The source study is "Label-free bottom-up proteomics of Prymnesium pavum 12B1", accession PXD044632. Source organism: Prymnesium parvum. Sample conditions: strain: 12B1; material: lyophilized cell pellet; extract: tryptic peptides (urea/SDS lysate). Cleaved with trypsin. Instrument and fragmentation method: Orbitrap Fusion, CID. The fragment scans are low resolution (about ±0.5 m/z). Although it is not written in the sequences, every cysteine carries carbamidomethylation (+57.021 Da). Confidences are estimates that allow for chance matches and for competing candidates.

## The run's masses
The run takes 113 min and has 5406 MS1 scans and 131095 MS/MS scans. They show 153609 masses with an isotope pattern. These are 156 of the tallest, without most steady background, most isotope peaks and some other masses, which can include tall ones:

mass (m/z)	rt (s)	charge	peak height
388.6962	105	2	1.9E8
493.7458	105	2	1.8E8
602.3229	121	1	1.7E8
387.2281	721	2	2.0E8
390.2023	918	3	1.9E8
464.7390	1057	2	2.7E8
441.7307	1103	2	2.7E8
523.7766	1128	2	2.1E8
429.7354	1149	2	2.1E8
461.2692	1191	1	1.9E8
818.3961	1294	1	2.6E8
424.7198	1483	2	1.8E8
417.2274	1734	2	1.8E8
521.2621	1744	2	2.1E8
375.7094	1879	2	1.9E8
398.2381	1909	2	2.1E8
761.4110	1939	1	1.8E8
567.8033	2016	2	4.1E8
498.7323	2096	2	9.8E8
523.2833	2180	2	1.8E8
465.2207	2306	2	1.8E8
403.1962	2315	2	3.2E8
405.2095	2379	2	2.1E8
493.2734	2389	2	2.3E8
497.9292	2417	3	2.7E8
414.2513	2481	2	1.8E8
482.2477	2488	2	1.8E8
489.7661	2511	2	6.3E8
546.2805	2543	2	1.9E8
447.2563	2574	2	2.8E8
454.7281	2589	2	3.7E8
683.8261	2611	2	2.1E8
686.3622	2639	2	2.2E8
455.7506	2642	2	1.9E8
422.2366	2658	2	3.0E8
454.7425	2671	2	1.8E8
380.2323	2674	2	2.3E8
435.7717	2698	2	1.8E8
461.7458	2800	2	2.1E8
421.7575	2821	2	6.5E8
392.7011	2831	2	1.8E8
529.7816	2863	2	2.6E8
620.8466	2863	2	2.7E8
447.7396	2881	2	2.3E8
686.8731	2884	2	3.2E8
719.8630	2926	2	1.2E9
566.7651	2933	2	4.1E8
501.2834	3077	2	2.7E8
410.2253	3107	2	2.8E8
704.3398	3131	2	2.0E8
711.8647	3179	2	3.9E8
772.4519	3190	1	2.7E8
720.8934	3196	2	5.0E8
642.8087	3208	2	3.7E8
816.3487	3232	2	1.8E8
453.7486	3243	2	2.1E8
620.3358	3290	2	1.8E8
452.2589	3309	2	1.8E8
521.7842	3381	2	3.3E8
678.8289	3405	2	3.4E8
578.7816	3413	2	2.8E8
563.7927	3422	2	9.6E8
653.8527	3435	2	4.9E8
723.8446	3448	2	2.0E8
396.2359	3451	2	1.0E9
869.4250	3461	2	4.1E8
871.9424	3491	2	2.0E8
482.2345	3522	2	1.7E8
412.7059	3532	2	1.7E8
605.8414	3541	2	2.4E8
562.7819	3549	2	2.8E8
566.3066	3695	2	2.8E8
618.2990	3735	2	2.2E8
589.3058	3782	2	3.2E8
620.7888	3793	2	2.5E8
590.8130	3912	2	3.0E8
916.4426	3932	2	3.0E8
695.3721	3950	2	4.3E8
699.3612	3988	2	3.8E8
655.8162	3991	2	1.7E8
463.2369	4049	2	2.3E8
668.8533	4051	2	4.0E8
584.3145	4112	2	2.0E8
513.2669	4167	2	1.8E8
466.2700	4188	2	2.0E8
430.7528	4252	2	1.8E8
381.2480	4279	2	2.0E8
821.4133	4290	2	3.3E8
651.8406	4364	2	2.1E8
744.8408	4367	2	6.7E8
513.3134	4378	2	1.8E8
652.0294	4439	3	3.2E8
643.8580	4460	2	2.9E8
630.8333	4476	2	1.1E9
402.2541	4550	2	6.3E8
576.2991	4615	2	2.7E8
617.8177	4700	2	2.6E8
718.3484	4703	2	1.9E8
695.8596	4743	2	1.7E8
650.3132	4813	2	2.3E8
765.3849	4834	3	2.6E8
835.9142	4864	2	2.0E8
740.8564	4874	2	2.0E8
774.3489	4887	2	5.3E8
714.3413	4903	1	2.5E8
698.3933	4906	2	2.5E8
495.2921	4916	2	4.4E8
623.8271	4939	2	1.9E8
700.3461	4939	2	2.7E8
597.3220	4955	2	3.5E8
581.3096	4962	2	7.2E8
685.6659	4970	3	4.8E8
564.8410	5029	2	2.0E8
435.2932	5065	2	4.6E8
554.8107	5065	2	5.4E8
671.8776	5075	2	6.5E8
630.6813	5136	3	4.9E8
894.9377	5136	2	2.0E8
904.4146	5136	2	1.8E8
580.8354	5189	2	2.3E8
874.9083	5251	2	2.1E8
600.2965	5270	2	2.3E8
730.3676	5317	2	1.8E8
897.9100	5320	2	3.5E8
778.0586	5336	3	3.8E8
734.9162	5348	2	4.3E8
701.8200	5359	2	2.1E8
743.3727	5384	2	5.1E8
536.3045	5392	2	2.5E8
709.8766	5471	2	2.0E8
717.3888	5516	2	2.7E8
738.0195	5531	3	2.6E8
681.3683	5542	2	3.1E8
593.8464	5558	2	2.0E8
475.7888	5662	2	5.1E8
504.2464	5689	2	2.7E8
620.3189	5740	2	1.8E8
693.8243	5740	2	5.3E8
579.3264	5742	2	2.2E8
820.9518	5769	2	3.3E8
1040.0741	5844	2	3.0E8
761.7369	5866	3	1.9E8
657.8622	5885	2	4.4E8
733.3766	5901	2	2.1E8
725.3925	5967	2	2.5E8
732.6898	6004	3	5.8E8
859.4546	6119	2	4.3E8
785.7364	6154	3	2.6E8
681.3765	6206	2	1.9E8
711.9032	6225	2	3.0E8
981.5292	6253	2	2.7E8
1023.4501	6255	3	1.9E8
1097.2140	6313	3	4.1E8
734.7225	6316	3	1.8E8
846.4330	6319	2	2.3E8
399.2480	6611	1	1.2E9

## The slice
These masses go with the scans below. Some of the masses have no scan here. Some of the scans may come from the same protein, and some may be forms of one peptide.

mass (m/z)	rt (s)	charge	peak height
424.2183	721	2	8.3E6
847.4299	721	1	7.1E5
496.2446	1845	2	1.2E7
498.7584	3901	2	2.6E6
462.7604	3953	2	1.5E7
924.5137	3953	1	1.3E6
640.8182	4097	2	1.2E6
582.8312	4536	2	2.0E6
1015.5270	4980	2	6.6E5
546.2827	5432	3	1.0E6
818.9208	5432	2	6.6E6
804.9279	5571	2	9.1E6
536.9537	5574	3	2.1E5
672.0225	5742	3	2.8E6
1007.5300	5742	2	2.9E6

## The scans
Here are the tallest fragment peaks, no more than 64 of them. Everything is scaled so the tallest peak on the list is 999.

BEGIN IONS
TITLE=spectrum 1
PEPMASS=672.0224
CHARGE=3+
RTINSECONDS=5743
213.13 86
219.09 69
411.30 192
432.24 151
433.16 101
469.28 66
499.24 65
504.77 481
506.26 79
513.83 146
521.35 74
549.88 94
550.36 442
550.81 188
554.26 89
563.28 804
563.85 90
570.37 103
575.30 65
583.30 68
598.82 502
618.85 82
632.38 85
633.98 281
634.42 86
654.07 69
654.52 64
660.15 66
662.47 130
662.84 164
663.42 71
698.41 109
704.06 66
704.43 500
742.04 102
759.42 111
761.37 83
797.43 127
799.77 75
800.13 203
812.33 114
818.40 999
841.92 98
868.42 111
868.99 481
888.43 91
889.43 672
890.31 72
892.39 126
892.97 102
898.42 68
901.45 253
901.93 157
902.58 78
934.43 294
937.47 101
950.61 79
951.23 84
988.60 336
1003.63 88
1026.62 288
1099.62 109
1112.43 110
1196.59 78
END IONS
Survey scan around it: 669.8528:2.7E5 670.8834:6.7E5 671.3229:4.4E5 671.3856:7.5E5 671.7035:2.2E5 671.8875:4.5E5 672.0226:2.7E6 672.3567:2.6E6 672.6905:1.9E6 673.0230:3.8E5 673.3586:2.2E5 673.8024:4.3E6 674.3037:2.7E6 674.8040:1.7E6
Ions assigned: 213.13 is b2 | 469.28 is b12-H2O++ | 499.24 is b6 | 504.77 is b13-H2O++ | 506.26 is y4 | 513.83 is b13++ | 563.28 is b14++ | 570.37 is b7 | 598.82 is b15++ | 698.41 is b9 | 704.43 is y6 | 797.43 is b10 | 800.13 is y17-H2O++ | 812.33 is b19++ | 818.40 is y7 | 868.42 is b11 | 868.99 is b20++ | 889.43 is y8 | 890.31 is y8 iso1 | 901.45 is y20++ | 934.43 is b21++ | 951.23 is y21++ | 988.60 is y9 | 1026.62 is b13 | 1196.59 is b15
Suggested sequence: IVAGGTAGAVASAVANPTDLMK
P(correct): 99%
Lower-ranked matches: nothing close
Source protein: Uncharacterized protein (AB1Y20_004965, A0AB34J4K9)

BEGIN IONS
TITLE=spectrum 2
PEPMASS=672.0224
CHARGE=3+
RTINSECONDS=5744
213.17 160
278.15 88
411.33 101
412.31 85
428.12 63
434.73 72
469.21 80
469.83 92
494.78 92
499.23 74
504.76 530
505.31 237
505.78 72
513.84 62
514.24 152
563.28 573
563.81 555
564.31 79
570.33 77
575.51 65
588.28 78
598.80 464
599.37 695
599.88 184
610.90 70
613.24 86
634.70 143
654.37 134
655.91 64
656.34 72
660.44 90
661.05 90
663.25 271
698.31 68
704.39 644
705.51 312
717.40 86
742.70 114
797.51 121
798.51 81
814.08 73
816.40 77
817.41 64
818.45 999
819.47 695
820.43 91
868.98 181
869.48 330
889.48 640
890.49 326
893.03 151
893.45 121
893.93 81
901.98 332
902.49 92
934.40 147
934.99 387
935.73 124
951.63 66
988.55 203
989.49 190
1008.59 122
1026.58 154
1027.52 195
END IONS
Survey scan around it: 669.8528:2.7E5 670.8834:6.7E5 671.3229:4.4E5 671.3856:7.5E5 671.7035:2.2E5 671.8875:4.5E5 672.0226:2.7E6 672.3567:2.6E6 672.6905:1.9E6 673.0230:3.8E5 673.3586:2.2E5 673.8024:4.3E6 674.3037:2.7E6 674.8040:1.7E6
The same precursor as scan 1 and at about the same time. Shared peaks include that scan's b14++, b15++, b20++, b21++, y6, y7, y8 and y9.
Ions assigned: 213.17 is b2 | 278.15 is y2 | 434.73 is b11++ | 494.78 is y9++ | 499.23 is b6 | 504.76 is b13-H2O++ | 513.84 is b13++ | 563.28 is b14++ | 570.33 is b7 | 598.80 is b15++ | 656.34 is b16++ | 698.31 is b9 | 704.39 is y6 | 705.51 is y6 iso1 | 797.51 is b10 | 818.45 is y7 | 868.98 is b20++ | 889.48 is y8 | 890.49 is y8 iso1 | 934.40 is b21++ | 988.55 is y9 | 1008.59 is b13-H2O | 1026.58 is b13
Suggested sequence: IVAGGTAGAVASAVANPTDLMK
P(correct): 99%
Lower-ranked matches: nothing close
Source protein: Uncharacterized protein (AB1Y20_004965, A0AB34J4K9)

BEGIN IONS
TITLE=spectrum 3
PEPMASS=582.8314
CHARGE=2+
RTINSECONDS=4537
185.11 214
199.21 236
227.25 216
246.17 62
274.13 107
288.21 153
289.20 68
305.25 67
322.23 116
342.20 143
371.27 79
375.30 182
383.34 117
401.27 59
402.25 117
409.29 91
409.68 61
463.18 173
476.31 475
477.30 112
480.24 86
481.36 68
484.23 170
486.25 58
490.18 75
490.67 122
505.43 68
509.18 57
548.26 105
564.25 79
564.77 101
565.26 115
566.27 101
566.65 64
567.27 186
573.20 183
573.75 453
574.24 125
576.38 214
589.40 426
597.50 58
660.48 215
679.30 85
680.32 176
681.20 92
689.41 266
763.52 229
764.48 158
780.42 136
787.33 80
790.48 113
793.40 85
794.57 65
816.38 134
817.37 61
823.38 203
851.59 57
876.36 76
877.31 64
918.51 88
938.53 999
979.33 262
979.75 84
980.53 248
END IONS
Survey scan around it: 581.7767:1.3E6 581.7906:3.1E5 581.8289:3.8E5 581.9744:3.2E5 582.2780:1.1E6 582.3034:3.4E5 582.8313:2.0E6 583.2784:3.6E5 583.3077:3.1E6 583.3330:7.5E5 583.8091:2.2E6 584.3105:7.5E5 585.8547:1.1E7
Ions assigned: 199.21 is a2 | 227.25 is b2 | 274.13 is y2 | 342.20 is b3 | 375.30 is y3 | 476.31 is y4 | 505.43 is b4 | 573.75 is precursor-H2O++ | 576.38 is b5 | 589.40 is y5 | 660.48 is y6 | 689.41 is b6 | 790.48 is b7 | 823.38 is y7 | 938.53 is y8
Suggested sequence: LIDYAITTVR
P(correct): 99%
Lower-ranked matches: nothing close
Source protein: Uncharacterized protein (AB1Y20_021949, A0AB34JHI6)

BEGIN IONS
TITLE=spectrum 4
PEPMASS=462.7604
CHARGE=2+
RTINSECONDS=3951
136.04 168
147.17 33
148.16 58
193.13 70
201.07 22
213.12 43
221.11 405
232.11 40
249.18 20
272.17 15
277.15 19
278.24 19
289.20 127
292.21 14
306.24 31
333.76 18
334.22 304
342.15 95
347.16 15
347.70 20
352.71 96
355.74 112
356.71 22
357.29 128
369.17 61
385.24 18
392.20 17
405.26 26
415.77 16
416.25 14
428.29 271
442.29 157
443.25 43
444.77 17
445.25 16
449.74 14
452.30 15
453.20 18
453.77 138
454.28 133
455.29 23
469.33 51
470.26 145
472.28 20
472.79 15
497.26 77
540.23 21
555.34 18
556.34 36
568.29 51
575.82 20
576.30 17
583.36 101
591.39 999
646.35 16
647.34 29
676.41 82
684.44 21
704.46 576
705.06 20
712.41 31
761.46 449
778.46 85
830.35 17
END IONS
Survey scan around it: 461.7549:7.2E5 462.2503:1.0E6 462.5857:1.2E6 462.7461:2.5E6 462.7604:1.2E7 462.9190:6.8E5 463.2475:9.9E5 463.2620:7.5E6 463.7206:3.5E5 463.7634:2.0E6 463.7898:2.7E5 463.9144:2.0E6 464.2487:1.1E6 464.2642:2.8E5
Ions assigned: 147.17 is y1 | 193.13 is a2 | 221.11 is b2 | 306.24 is a3 | 334.22 is b3 | 352.71 is y6++ | 357.29 is y3 | 428.29 is y4 | 453.77 is precursor-H2O++ | 469.33 is a4 | 497.26 is b4 | 540.23 is a5 | 568.29 is b5 | 591.39 is y5 | 647.34 is b6-H2O | 704.46 is y6 | 761.46 is y7 | 778.46 is b7
Suggested sequence: YGLYAPIK
P(correct): 98%
Lower-ranked matches: nothing close
Source protein: Uncharacterized protein (AB1Y20_004965, A0AB34J4K9)

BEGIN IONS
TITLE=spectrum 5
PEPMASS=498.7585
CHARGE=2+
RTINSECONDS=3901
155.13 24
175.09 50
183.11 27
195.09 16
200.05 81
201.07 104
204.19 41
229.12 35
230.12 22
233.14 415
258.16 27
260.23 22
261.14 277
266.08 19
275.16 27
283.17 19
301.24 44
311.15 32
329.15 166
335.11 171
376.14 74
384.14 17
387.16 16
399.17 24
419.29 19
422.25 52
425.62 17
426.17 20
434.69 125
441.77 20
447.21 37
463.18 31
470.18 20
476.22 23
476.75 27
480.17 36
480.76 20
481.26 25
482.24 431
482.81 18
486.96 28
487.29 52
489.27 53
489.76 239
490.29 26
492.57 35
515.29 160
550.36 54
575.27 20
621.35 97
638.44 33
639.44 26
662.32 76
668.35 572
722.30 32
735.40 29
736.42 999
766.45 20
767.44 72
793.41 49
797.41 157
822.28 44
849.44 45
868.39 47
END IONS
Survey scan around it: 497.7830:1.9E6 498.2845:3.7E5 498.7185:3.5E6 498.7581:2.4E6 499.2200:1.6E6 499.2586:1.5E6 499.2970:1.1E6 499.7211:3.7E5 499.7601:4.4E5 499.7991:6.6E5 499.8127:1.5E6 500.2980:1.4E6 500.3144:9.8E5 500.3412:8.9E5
Ions assigned: 204.19 is y2 | 233.14 is a2 | 258.16 is y3-NH3 | 261.14 is b2 | 275.16 is y3 | 311.15 is y6++ | 376.14 is b3 | 422.25 is y4 | 447.21 is b4 | 489.76 is precursor-H2O++ | 550.36 is y5 | 575.27 is b5 | 621.35 is y6 | 722.30 is b6 | 736.42 is y7 | 793.41 is b7 | 849.44 is y8
Suggested sequence: FLDAQFAGK
P(correct): 99%
Lower-ranked matches: nothing close
Source protein: Uncharacterized protein (AB1Y20_021949, A0AB34JHI6)

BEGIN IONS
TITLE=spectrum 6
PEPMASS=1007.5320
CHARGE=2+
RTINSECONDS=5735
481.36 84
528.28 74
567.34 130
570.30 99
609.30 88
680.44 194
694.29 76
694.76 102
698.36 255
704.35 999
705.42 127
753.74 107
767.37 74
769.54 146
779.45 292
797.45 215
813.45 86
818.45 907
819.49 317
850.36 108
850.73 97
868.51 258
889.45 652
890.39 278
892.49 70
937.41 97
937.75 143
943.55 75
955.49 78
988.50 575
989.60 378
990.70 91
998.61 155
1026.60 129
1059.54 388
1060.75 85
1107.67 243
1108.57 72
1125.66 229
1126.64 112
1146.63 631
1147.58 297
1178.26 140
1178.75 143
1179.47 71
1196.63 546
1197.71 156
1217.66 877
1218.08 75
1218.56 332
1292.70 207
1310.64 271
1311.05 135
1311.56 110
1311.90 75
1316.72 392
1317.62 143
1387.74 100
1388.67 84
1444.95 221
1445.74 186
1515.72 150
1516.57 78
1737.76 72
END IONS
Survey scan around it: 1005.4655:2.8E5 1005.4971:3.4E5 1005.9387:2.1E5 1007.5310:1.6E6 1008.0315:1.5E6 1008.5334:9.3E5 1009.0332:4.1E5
Same neutral mass as scan 1, in a different charge state and at about the same time. Shared peaks include that scan's b10, b11, b13, b15, y6, y7, y8 and y9.
Ions assigned: 481.36 is b6-H2O | 570.30 is b7 | 609.30 is b8-H2O | 680.44 is b9-H2O | 694.29 is y14++ | 698.36 is b9 | 704.35 is y6 | 705.42 is y6 iso1 | 769.54 is a10 | 779.45 is b10-H2O | 797.45 is b10 | 818.45 is y7 | 819.49 is y7 iso1 | 868.51 is b11 | 889.45 is y8 | 890.39 is y8 iso1 | 892.49 is y20-H2O++ | 955.49 is b12 | 988.50 is y9 | 989.60 is y9 iso1 | 1026.60 is b13 | 1059.54 is y10 | 1107.67 is b14-H2O | 1108.57 is b14-H2O iso1 | 1125.66 is b14 | 1126.64 is b14 iso1 | 1146.63 is y11 | 1147.58 is y11 iso1 | 1178.75 is b15-H2O | 1196.63 is b15 | 1197.71 is b15 iso1 | 1217.66 is y12 | 1292.70 is b16-H2O | 1310.64 is b16 | 1316.72 is y13 | 1317.62 is y13 iso1 | 1387.74 is y14 | 1388.67 is y14 iso1 | 1515.72 is y16 | 1516.57 is y16 iso1
Suggested sequence: IVAGGTAGAVASAVANPTDLMK
P(correct): 99%
Lower-ranked matches: nothing close
Source protein: Uncharacterized protein (AB1Y20_004965, A0AB34J4K9)

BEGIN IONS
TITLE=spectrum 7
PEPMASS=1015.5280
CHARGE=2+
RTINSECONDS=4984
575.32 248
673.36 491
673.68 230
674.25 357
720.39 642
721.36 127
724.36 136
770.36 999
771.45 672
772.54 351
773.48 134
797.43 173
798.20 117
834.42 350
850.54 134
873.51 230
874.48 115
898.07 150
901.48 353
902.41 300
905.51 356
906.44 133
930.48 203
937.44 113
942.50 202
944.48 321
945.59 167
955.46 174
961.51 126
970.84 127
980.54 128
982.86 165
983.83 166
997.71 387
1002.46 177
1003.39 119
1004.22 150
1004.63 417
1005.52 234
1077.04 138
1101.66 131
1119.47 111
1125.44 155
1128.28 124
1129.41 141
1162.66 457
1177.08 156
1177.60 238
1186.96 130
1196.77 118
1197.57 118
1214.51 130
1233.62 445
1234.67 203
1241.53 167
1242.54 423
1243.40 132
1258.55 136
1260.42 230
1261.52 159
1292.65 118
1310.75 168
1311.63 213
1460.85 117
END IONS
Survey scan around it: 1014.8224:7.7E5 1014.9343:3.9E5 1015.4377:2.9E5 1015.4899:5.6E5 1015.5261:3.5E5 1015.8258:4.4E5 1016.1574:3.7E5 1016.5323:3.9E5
Relative to scan 6, this peptide measures about 15.99 Da heavier. Recurring here: scan 6's b10, b12, b15 and b16. Moved by the same mass: scan 6's y6 to 720.39, y7 to 834.42, y8 to 905.51, y9 to 1004.63, y11 to 1162.66.
Ions assigned: 720.39 is y6 | 721.36 is y6 iso1 | 797.43 is b10 | 834.42 is y7 | 850.54 is b11-H2O | 905.51 is y8 | 906.44 is y8 iso1 | 955.46 is b12 | 1004.63 is y9 | 1005.52 is y9 iso1 | 1162.66 is y11 | 1196.77 is b15 | 1233.62 is y12 | 1234.67 is y12 iso1 | 1292.65 is b16-H2O | 1310.75 is b16 | 1460.85 is y15
Suggested sequence: IVAGGTAGAVASAVANPTDLM(+15.99)K
P(correct): 90%
Lower-ranked matches: nothing close
Source protein: Uncharacterized protein (AB1Y20_004965, A0AB34J4K9)

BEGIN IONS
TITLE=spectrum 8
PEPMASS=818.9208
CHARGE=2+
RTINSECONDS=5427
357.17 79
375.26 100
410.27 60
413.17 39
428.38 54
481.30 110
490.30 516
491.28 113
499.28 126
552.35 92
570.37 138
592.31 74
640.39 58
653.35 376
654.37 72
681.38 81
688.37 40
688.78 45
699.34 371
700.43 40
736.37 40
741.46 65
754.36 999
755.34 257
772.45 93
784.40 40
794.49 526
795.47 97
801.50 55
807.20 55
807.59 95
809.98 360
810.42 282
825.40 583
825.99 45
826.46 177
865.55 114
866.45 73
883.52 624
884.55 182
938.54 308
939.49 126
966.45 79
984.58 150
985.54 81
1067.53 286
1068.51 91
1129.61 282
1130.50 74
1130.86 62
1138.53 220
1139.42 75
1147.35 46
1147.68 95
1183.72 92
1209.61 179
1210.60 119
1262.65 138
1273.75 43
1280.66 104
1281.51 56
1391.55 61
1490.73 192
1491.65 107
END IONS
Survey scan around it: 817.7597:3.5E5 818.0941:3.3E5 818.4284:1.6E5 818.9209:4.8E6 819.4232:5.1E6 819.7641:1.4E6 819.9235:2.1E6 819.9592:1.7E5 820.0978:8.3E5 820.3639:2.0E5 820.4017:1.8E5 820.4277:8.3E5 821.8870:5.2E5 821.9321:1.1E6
Ions assigned: 375.26 is y3 | 410.27 is b5-H2O | 428.38 is b5 | 481.30 is b6-H2O | 490.30 is y4 | 491.28 is y4 iso1 | 499.28 is b6 | 552.35 is b7-H2O | 570.37 is b7 | 653.35 is y5 | 654.37 is y5 iso1 | 681.38 is b8-H2O | 688.37 is y13-H2O++ | 699.34 is b8 | 700.43 is b8 iso1 | 736.37 is y6-H2O | 754.36 is y6 | 755.34 is y6 iso1 | 784.40 is a9 | 794.49 is b9-H2O | 795.47 is b9-H2O iso1 | 809.98 is precursor-H2O++ | 825.40 is y7 | 865.55 is b10-H2O | 866.45 is b10-H2O iso1 | 883.52 is b10 | 884.55 is b10 iso1 | 938.54 is y8 | 939.49 is y8 iso1 | 966.45 is b11-H2O | 984.58 is b11 | 985.54 is b11 iso1 | 1067.53 is y9 | 1068.51 is y9 iso1 | 1129.61 is b12-H2O | 1130.50 is b12-H2O iso1 | 1138.53 is y10 | 1139.42 is y10 iso1 | 1147.68 is b12 | 1209.61 is y11 | 1210.60 is y11 iso1 | 1262.65 is b13 | 1280.66 is y12 | 1281.51 is y12 iso1 | 1391.55 is b14 | 1490.73 is b15 | 1491.65 is b15 iso1
Suggested sequence: ATALAAAELATYDEVK
P(correct): 99%
Lower-ranked matches: nothing close
Source protein: Uncharacterized protein (AB1Y20_004965, A0AB34J4K9)

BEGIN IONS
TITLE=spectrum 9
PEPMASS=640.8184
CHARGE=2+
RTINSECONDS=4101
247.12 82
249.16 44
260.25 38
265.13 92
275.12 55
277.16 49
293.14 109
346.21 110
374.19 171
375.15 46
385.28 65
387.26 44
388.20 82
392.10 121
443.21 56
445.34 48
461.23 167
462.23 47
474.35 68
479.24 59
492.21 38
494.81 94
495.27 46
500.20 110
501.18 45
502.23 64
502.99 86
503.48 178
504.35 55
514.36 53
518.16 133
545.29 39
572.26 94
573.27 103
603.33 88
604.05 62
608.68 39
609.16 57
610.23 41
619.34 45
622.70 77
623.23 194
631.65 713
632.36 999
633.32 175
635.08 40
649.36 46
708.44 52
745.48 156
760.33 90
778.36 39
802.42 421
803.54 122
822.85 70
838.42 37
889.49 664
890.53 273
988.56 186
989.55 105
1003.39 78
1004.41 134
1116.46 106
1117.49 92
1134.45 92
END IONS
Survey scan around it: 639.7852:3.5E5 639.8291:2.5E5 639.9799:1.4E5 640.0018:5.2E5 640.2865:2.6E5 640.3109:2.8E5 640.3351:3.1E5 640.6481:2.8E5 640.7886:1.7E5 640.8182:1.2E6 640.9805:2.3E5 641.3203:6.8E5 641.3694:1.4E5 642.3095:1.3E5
Ions assigned: 260.25 is y2 | 265.13 is a2 | 275.12 is b2-H2O | 293.14 is b2 | 374.19 is b3-H2O | 388.20 is y3 | 392.10 is b3 | 445.34 is y8++ | 461.23 is b4-H2O | 479.24 is b4 | 494.81 is y9++ | 503.48 is y4 | 504.35 is y4 iso1 | 518.16 is b5-H2O | 631.65 is precursor-H2O++ | 632.36 is y5 | 633.32 is y5 iso1 | 649.36 is b6 | 745.48 is y6 | 760.33 is b7-H2O | 778.36 is b7 | 802.42 is y7 | 803.54 is y7 iso1 | 889.49 is y8 | 890.53 is y8 iso1 | 988.56 is y9 | 989.55 is y9 iso1 | 1003.39 is b9-H2O | 1004.41 is b9-NH3 | 1116.46 is b10-H2O
Suggested sequence: EYVSGLEDQIK
P(correct): 99%
Lower-ranked matches: nothing close
Source protein: BZIP domain-containing protein (AB1Y20_007769, A0AB34IST7)

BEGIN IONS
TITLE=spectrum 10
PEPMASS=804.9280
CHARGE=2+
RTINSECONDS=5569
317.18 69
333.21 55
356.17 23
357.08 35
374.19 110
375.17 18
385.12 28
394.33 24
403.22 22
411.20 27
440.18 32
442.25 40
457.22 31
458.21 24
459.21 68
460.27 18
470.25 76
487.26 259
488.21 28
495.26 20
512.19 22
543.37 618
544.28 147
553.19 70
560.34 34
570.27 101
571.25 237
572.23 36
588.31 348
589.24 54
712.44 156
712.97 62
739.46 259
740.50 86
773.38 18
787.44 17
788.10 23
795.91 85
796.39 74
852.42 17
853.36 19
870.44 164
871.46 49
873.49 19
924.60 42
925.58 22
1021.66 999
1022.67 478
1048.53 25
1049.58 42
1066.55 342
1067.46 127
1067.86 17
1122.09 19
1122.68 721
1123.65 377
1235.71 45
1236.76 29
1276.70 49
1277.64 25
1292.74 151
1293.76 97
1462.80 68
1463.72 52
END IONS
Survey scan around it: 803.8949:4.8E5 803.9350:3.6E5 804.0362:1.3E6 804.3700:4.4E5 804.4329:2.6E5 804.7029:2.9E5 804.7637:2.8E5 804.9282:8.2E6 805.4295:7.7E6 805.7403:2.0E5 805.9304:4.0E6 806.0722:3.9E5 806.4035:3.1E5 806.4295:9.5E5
Ions assigned: 317.18 is b3 | 333.21 is y2 | 356.17 is b4-H2O | 357.08 is b4-NH3 | 374.19 is b4 | 375.17 is b4 iso1 | 459.21 is a5 | 470.25 is b5-NH3 | 487.26 is b5 | 488.21 is b5 iso1 | 543.37 is y4 | 544.28 is y4 iso1 | 560.34 is a6 | 570.27 is b6-H2O | 571.25 is b6-NH3 | 572.23 is b6-NH3 iso1 | 588.31 is b6 | 589.24 is b6 iso1 | 712.44 is y13++ | 739.46 is y6 | 740.50 is y6 iso1 | 795.91 is precursor-H2O++ | 852.42 is b9-H2O | 870.44 is b9 | 871.46 is b9 iso1 | 924.60 is y8 | 925.58 is y8 iso1 | 1021.66 is y9 | 1022.67 is y9 iso1 | 1048.53 is b11-H2O | 1049.58 is b11-NH3 | 1066.55 is b11 | 1067.46 is b11 iso1 | 1122.68 is y10 | 1123.65 is y10 iso1 | 1235.71 is y11 | 1236.76 is y11 iso1 | 1276.70 is b13 | 1277.64 is b13 iso1 | 1292.74 is y12 | 1293.76 is y12 iso1 | 1462.80 is b14 | 1463.72 is b14 iso1
Suggested sequence: NAMGITPGQPVPLWK
P(correct): 99%
Lower-ranked matches: nothing close
Source protein: Uncharacterized protein (AB1Y20_004965, A0AB34J4K9)

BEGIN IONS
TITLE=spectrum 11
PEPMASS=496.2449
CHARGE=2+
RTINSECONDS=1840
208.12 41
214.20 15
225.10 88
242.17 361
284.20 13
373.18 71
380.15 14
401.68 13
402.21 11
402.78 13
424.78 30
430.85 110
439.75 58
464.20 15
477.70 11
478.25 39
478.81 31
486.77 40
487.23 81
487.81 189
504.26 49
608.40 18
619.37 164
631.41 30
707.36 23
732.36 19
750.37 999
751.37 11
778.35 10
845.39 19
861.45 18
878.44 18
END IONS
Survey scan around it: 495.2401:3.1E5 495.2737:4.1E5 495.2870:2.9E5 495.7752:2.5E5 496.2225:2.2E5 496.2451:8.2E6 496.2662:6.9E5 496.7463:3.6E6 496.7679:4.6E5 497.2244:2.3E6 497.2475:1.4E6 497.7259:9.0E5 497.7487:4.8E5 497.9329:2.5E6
Ions assigned: 225.10 is b2-NH3 | 242.17 is b2 | 373.18 is b3 | 430.85 is y9-H2O++ | 439.75 is y9++ | 504.26 is y6 | 619.37 is y7 | 750.37 is y8 | 751.37 is y8 iso1 | 845.39 is b9
Suggested sequence: LQMDGSGGVK
P(correct): 99%
Lower-ranked matches: nothing close
Source protein: Uncharacterized protein (AB1Y20_004965, A0AB34J4K9)

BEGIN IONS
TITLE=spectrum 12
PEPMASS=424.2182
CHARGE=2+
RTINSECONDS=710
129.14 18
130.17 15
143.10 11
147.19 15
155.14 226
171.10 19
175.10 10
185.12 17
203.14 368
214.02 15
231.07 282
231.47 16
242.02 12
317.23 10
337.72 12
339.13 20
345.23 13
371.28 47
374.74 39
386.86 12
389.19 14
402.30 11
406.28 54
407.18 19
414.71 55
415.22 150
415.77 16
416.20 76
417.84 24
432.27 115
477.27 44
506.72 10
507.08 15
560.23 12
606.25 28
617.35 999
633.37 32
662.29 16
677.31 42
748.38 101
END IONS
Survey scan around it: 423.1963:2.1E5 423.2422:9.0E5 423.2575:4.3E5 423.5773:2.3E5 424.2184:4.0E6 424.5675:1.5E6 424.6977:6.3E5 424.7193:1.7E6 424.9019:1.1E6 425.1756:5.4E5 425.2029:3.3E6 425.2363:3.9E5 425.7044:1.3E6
Ions assigned: 203.14 is a2 | 231.07 is b2 | 374.74 is y7++ | 432.27 is y4 | 617.35 is y6 | 748.38 is y7
Suggested sequence: VMGQPTSK
P(correct): 98%
Lower-ranked matches: nothing close
Source protein: Uncharacterized protein (AB1Y20_004965, A0AB34J4K9)

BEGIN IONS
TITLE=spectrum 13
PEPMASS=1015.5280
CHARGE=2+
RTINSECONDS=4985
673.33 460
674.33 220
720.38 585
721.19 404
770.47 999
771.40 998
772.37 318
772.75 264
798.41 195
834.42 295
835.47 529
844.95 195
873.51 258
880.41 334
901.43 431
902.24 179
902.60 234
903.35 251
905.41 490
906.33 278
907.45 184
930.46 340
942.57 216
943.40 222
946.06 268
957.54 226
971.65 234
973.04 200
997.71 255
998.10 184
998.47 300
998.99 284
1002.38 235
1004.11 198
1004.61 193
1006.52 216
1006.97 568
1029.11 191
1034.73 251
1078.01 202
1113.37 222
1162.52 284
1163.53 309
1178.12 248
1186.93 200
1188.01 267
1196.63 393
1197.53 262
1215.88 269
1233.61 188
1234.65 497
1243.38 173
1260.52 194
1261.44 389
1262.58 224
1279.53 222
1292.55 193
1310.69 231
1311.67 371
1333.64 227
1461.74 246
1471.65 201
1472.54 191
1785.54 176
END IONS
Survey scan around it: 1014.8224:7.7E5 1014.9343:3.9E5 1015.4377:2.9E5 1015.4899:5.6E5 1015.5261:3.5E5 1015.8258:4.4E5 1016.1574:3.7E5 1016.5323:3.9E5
The same precursor as scan 7 and at about the same time. Recurring here: that scan's b15, b16, y6, y7, y8, y9, y11 and y12.
Ions assigned: 720.38 is y6 | 834.42 is y7 | 905.41 is y8 | 906.33 is y8 iso1 | 1004.61 is y9 | 1006.97 is precursor-H2O++ | 1162.52 is y11 | 1196.63 is b15 | 1197.53 is b15 iso1 | 1233.61 is y12 | 1310.69 is b16
Suggested sequence: IVAGGTAGAVASAVANPTDLM(+15.99)K
P(correct): 90%
Lower-ranked matches: nothing close
Source protein: Uncharacterized protein (AB1Y20_004965, A0AB34J4K9)

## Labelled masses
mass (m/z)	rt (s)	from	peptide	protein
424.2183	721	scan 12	VMGQPTSK	Uncharacterized protein (A0AB34J4K9)
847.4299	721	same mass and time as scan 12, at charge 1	VMGQPTSK	Uncharacterized protein (A0AB34J4K9)
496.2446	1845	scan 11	LQMDGSGGVK	Uncharacterized protein (A0AB34J4K9)
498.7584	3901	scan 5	FLDAQFAGK	Uncharacterized protein (A0AB34JHI6)
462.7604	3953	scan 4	YGLYAPIK	Uncharacterized protein (A0AB34J4K9)
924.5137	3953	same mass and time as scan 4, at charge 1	YGLYAPIK	Uncharacterized protein (A0AB34J4K9)
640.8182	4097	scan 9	EYVSGLEDQIK	BZIP domain-containing protein (A0AB34IST7)
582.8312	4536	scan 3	LIDYAITTVR	Uncharacterized protein (A0AB34JHI6)
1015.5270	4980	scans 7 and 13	IVAGGTAGAVASAVANPTDLM(+15.99)K	Uncharacterized protein (A0AB34J4K9)
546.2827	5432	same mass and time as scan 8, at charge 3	ATALAAAELATYDEVK	Uncharacterized protein (A0AB34J4K9)
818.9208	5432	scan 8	ATALAAAELATYDEVK	Uncharacterized protein (A0AB34J4K9)
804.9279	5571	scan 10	NAMGITPGQPVPLWK	Uncharacterized protein (A0AB34J4K9)
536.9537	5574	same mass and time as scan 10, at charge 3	NAMGITPGQPVPLWK	Uncharacterized protein (A0AB34J4K9)
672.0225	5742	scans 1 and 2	IVAGGTAGAVASAVANPTDLMK	Uncharacterized protein (A0AB34J4K9)
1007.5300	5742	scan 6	IVAGGTAGAVASAVANPTDLMK	Uncharacterized protein (A0AB34J4K9)

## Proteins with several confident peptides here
- Scans 1, 2, 4, 6, 7, 8, 10, 11, 12 and 13: 6 peptides of Uncharacterized protein (AB1Y20_004965, A0AB34J4K9). These scans cover residues 34-43, 83-105, 107-128, 179-194 and 235-242 of its 298 residues.
- Scans 3 and 5: 2 peptides of Uncharacterized protein (AB1Y20_021949, A0AB34JHI6). These scans cover residues 59-67 and 220-229 of its 363 residues.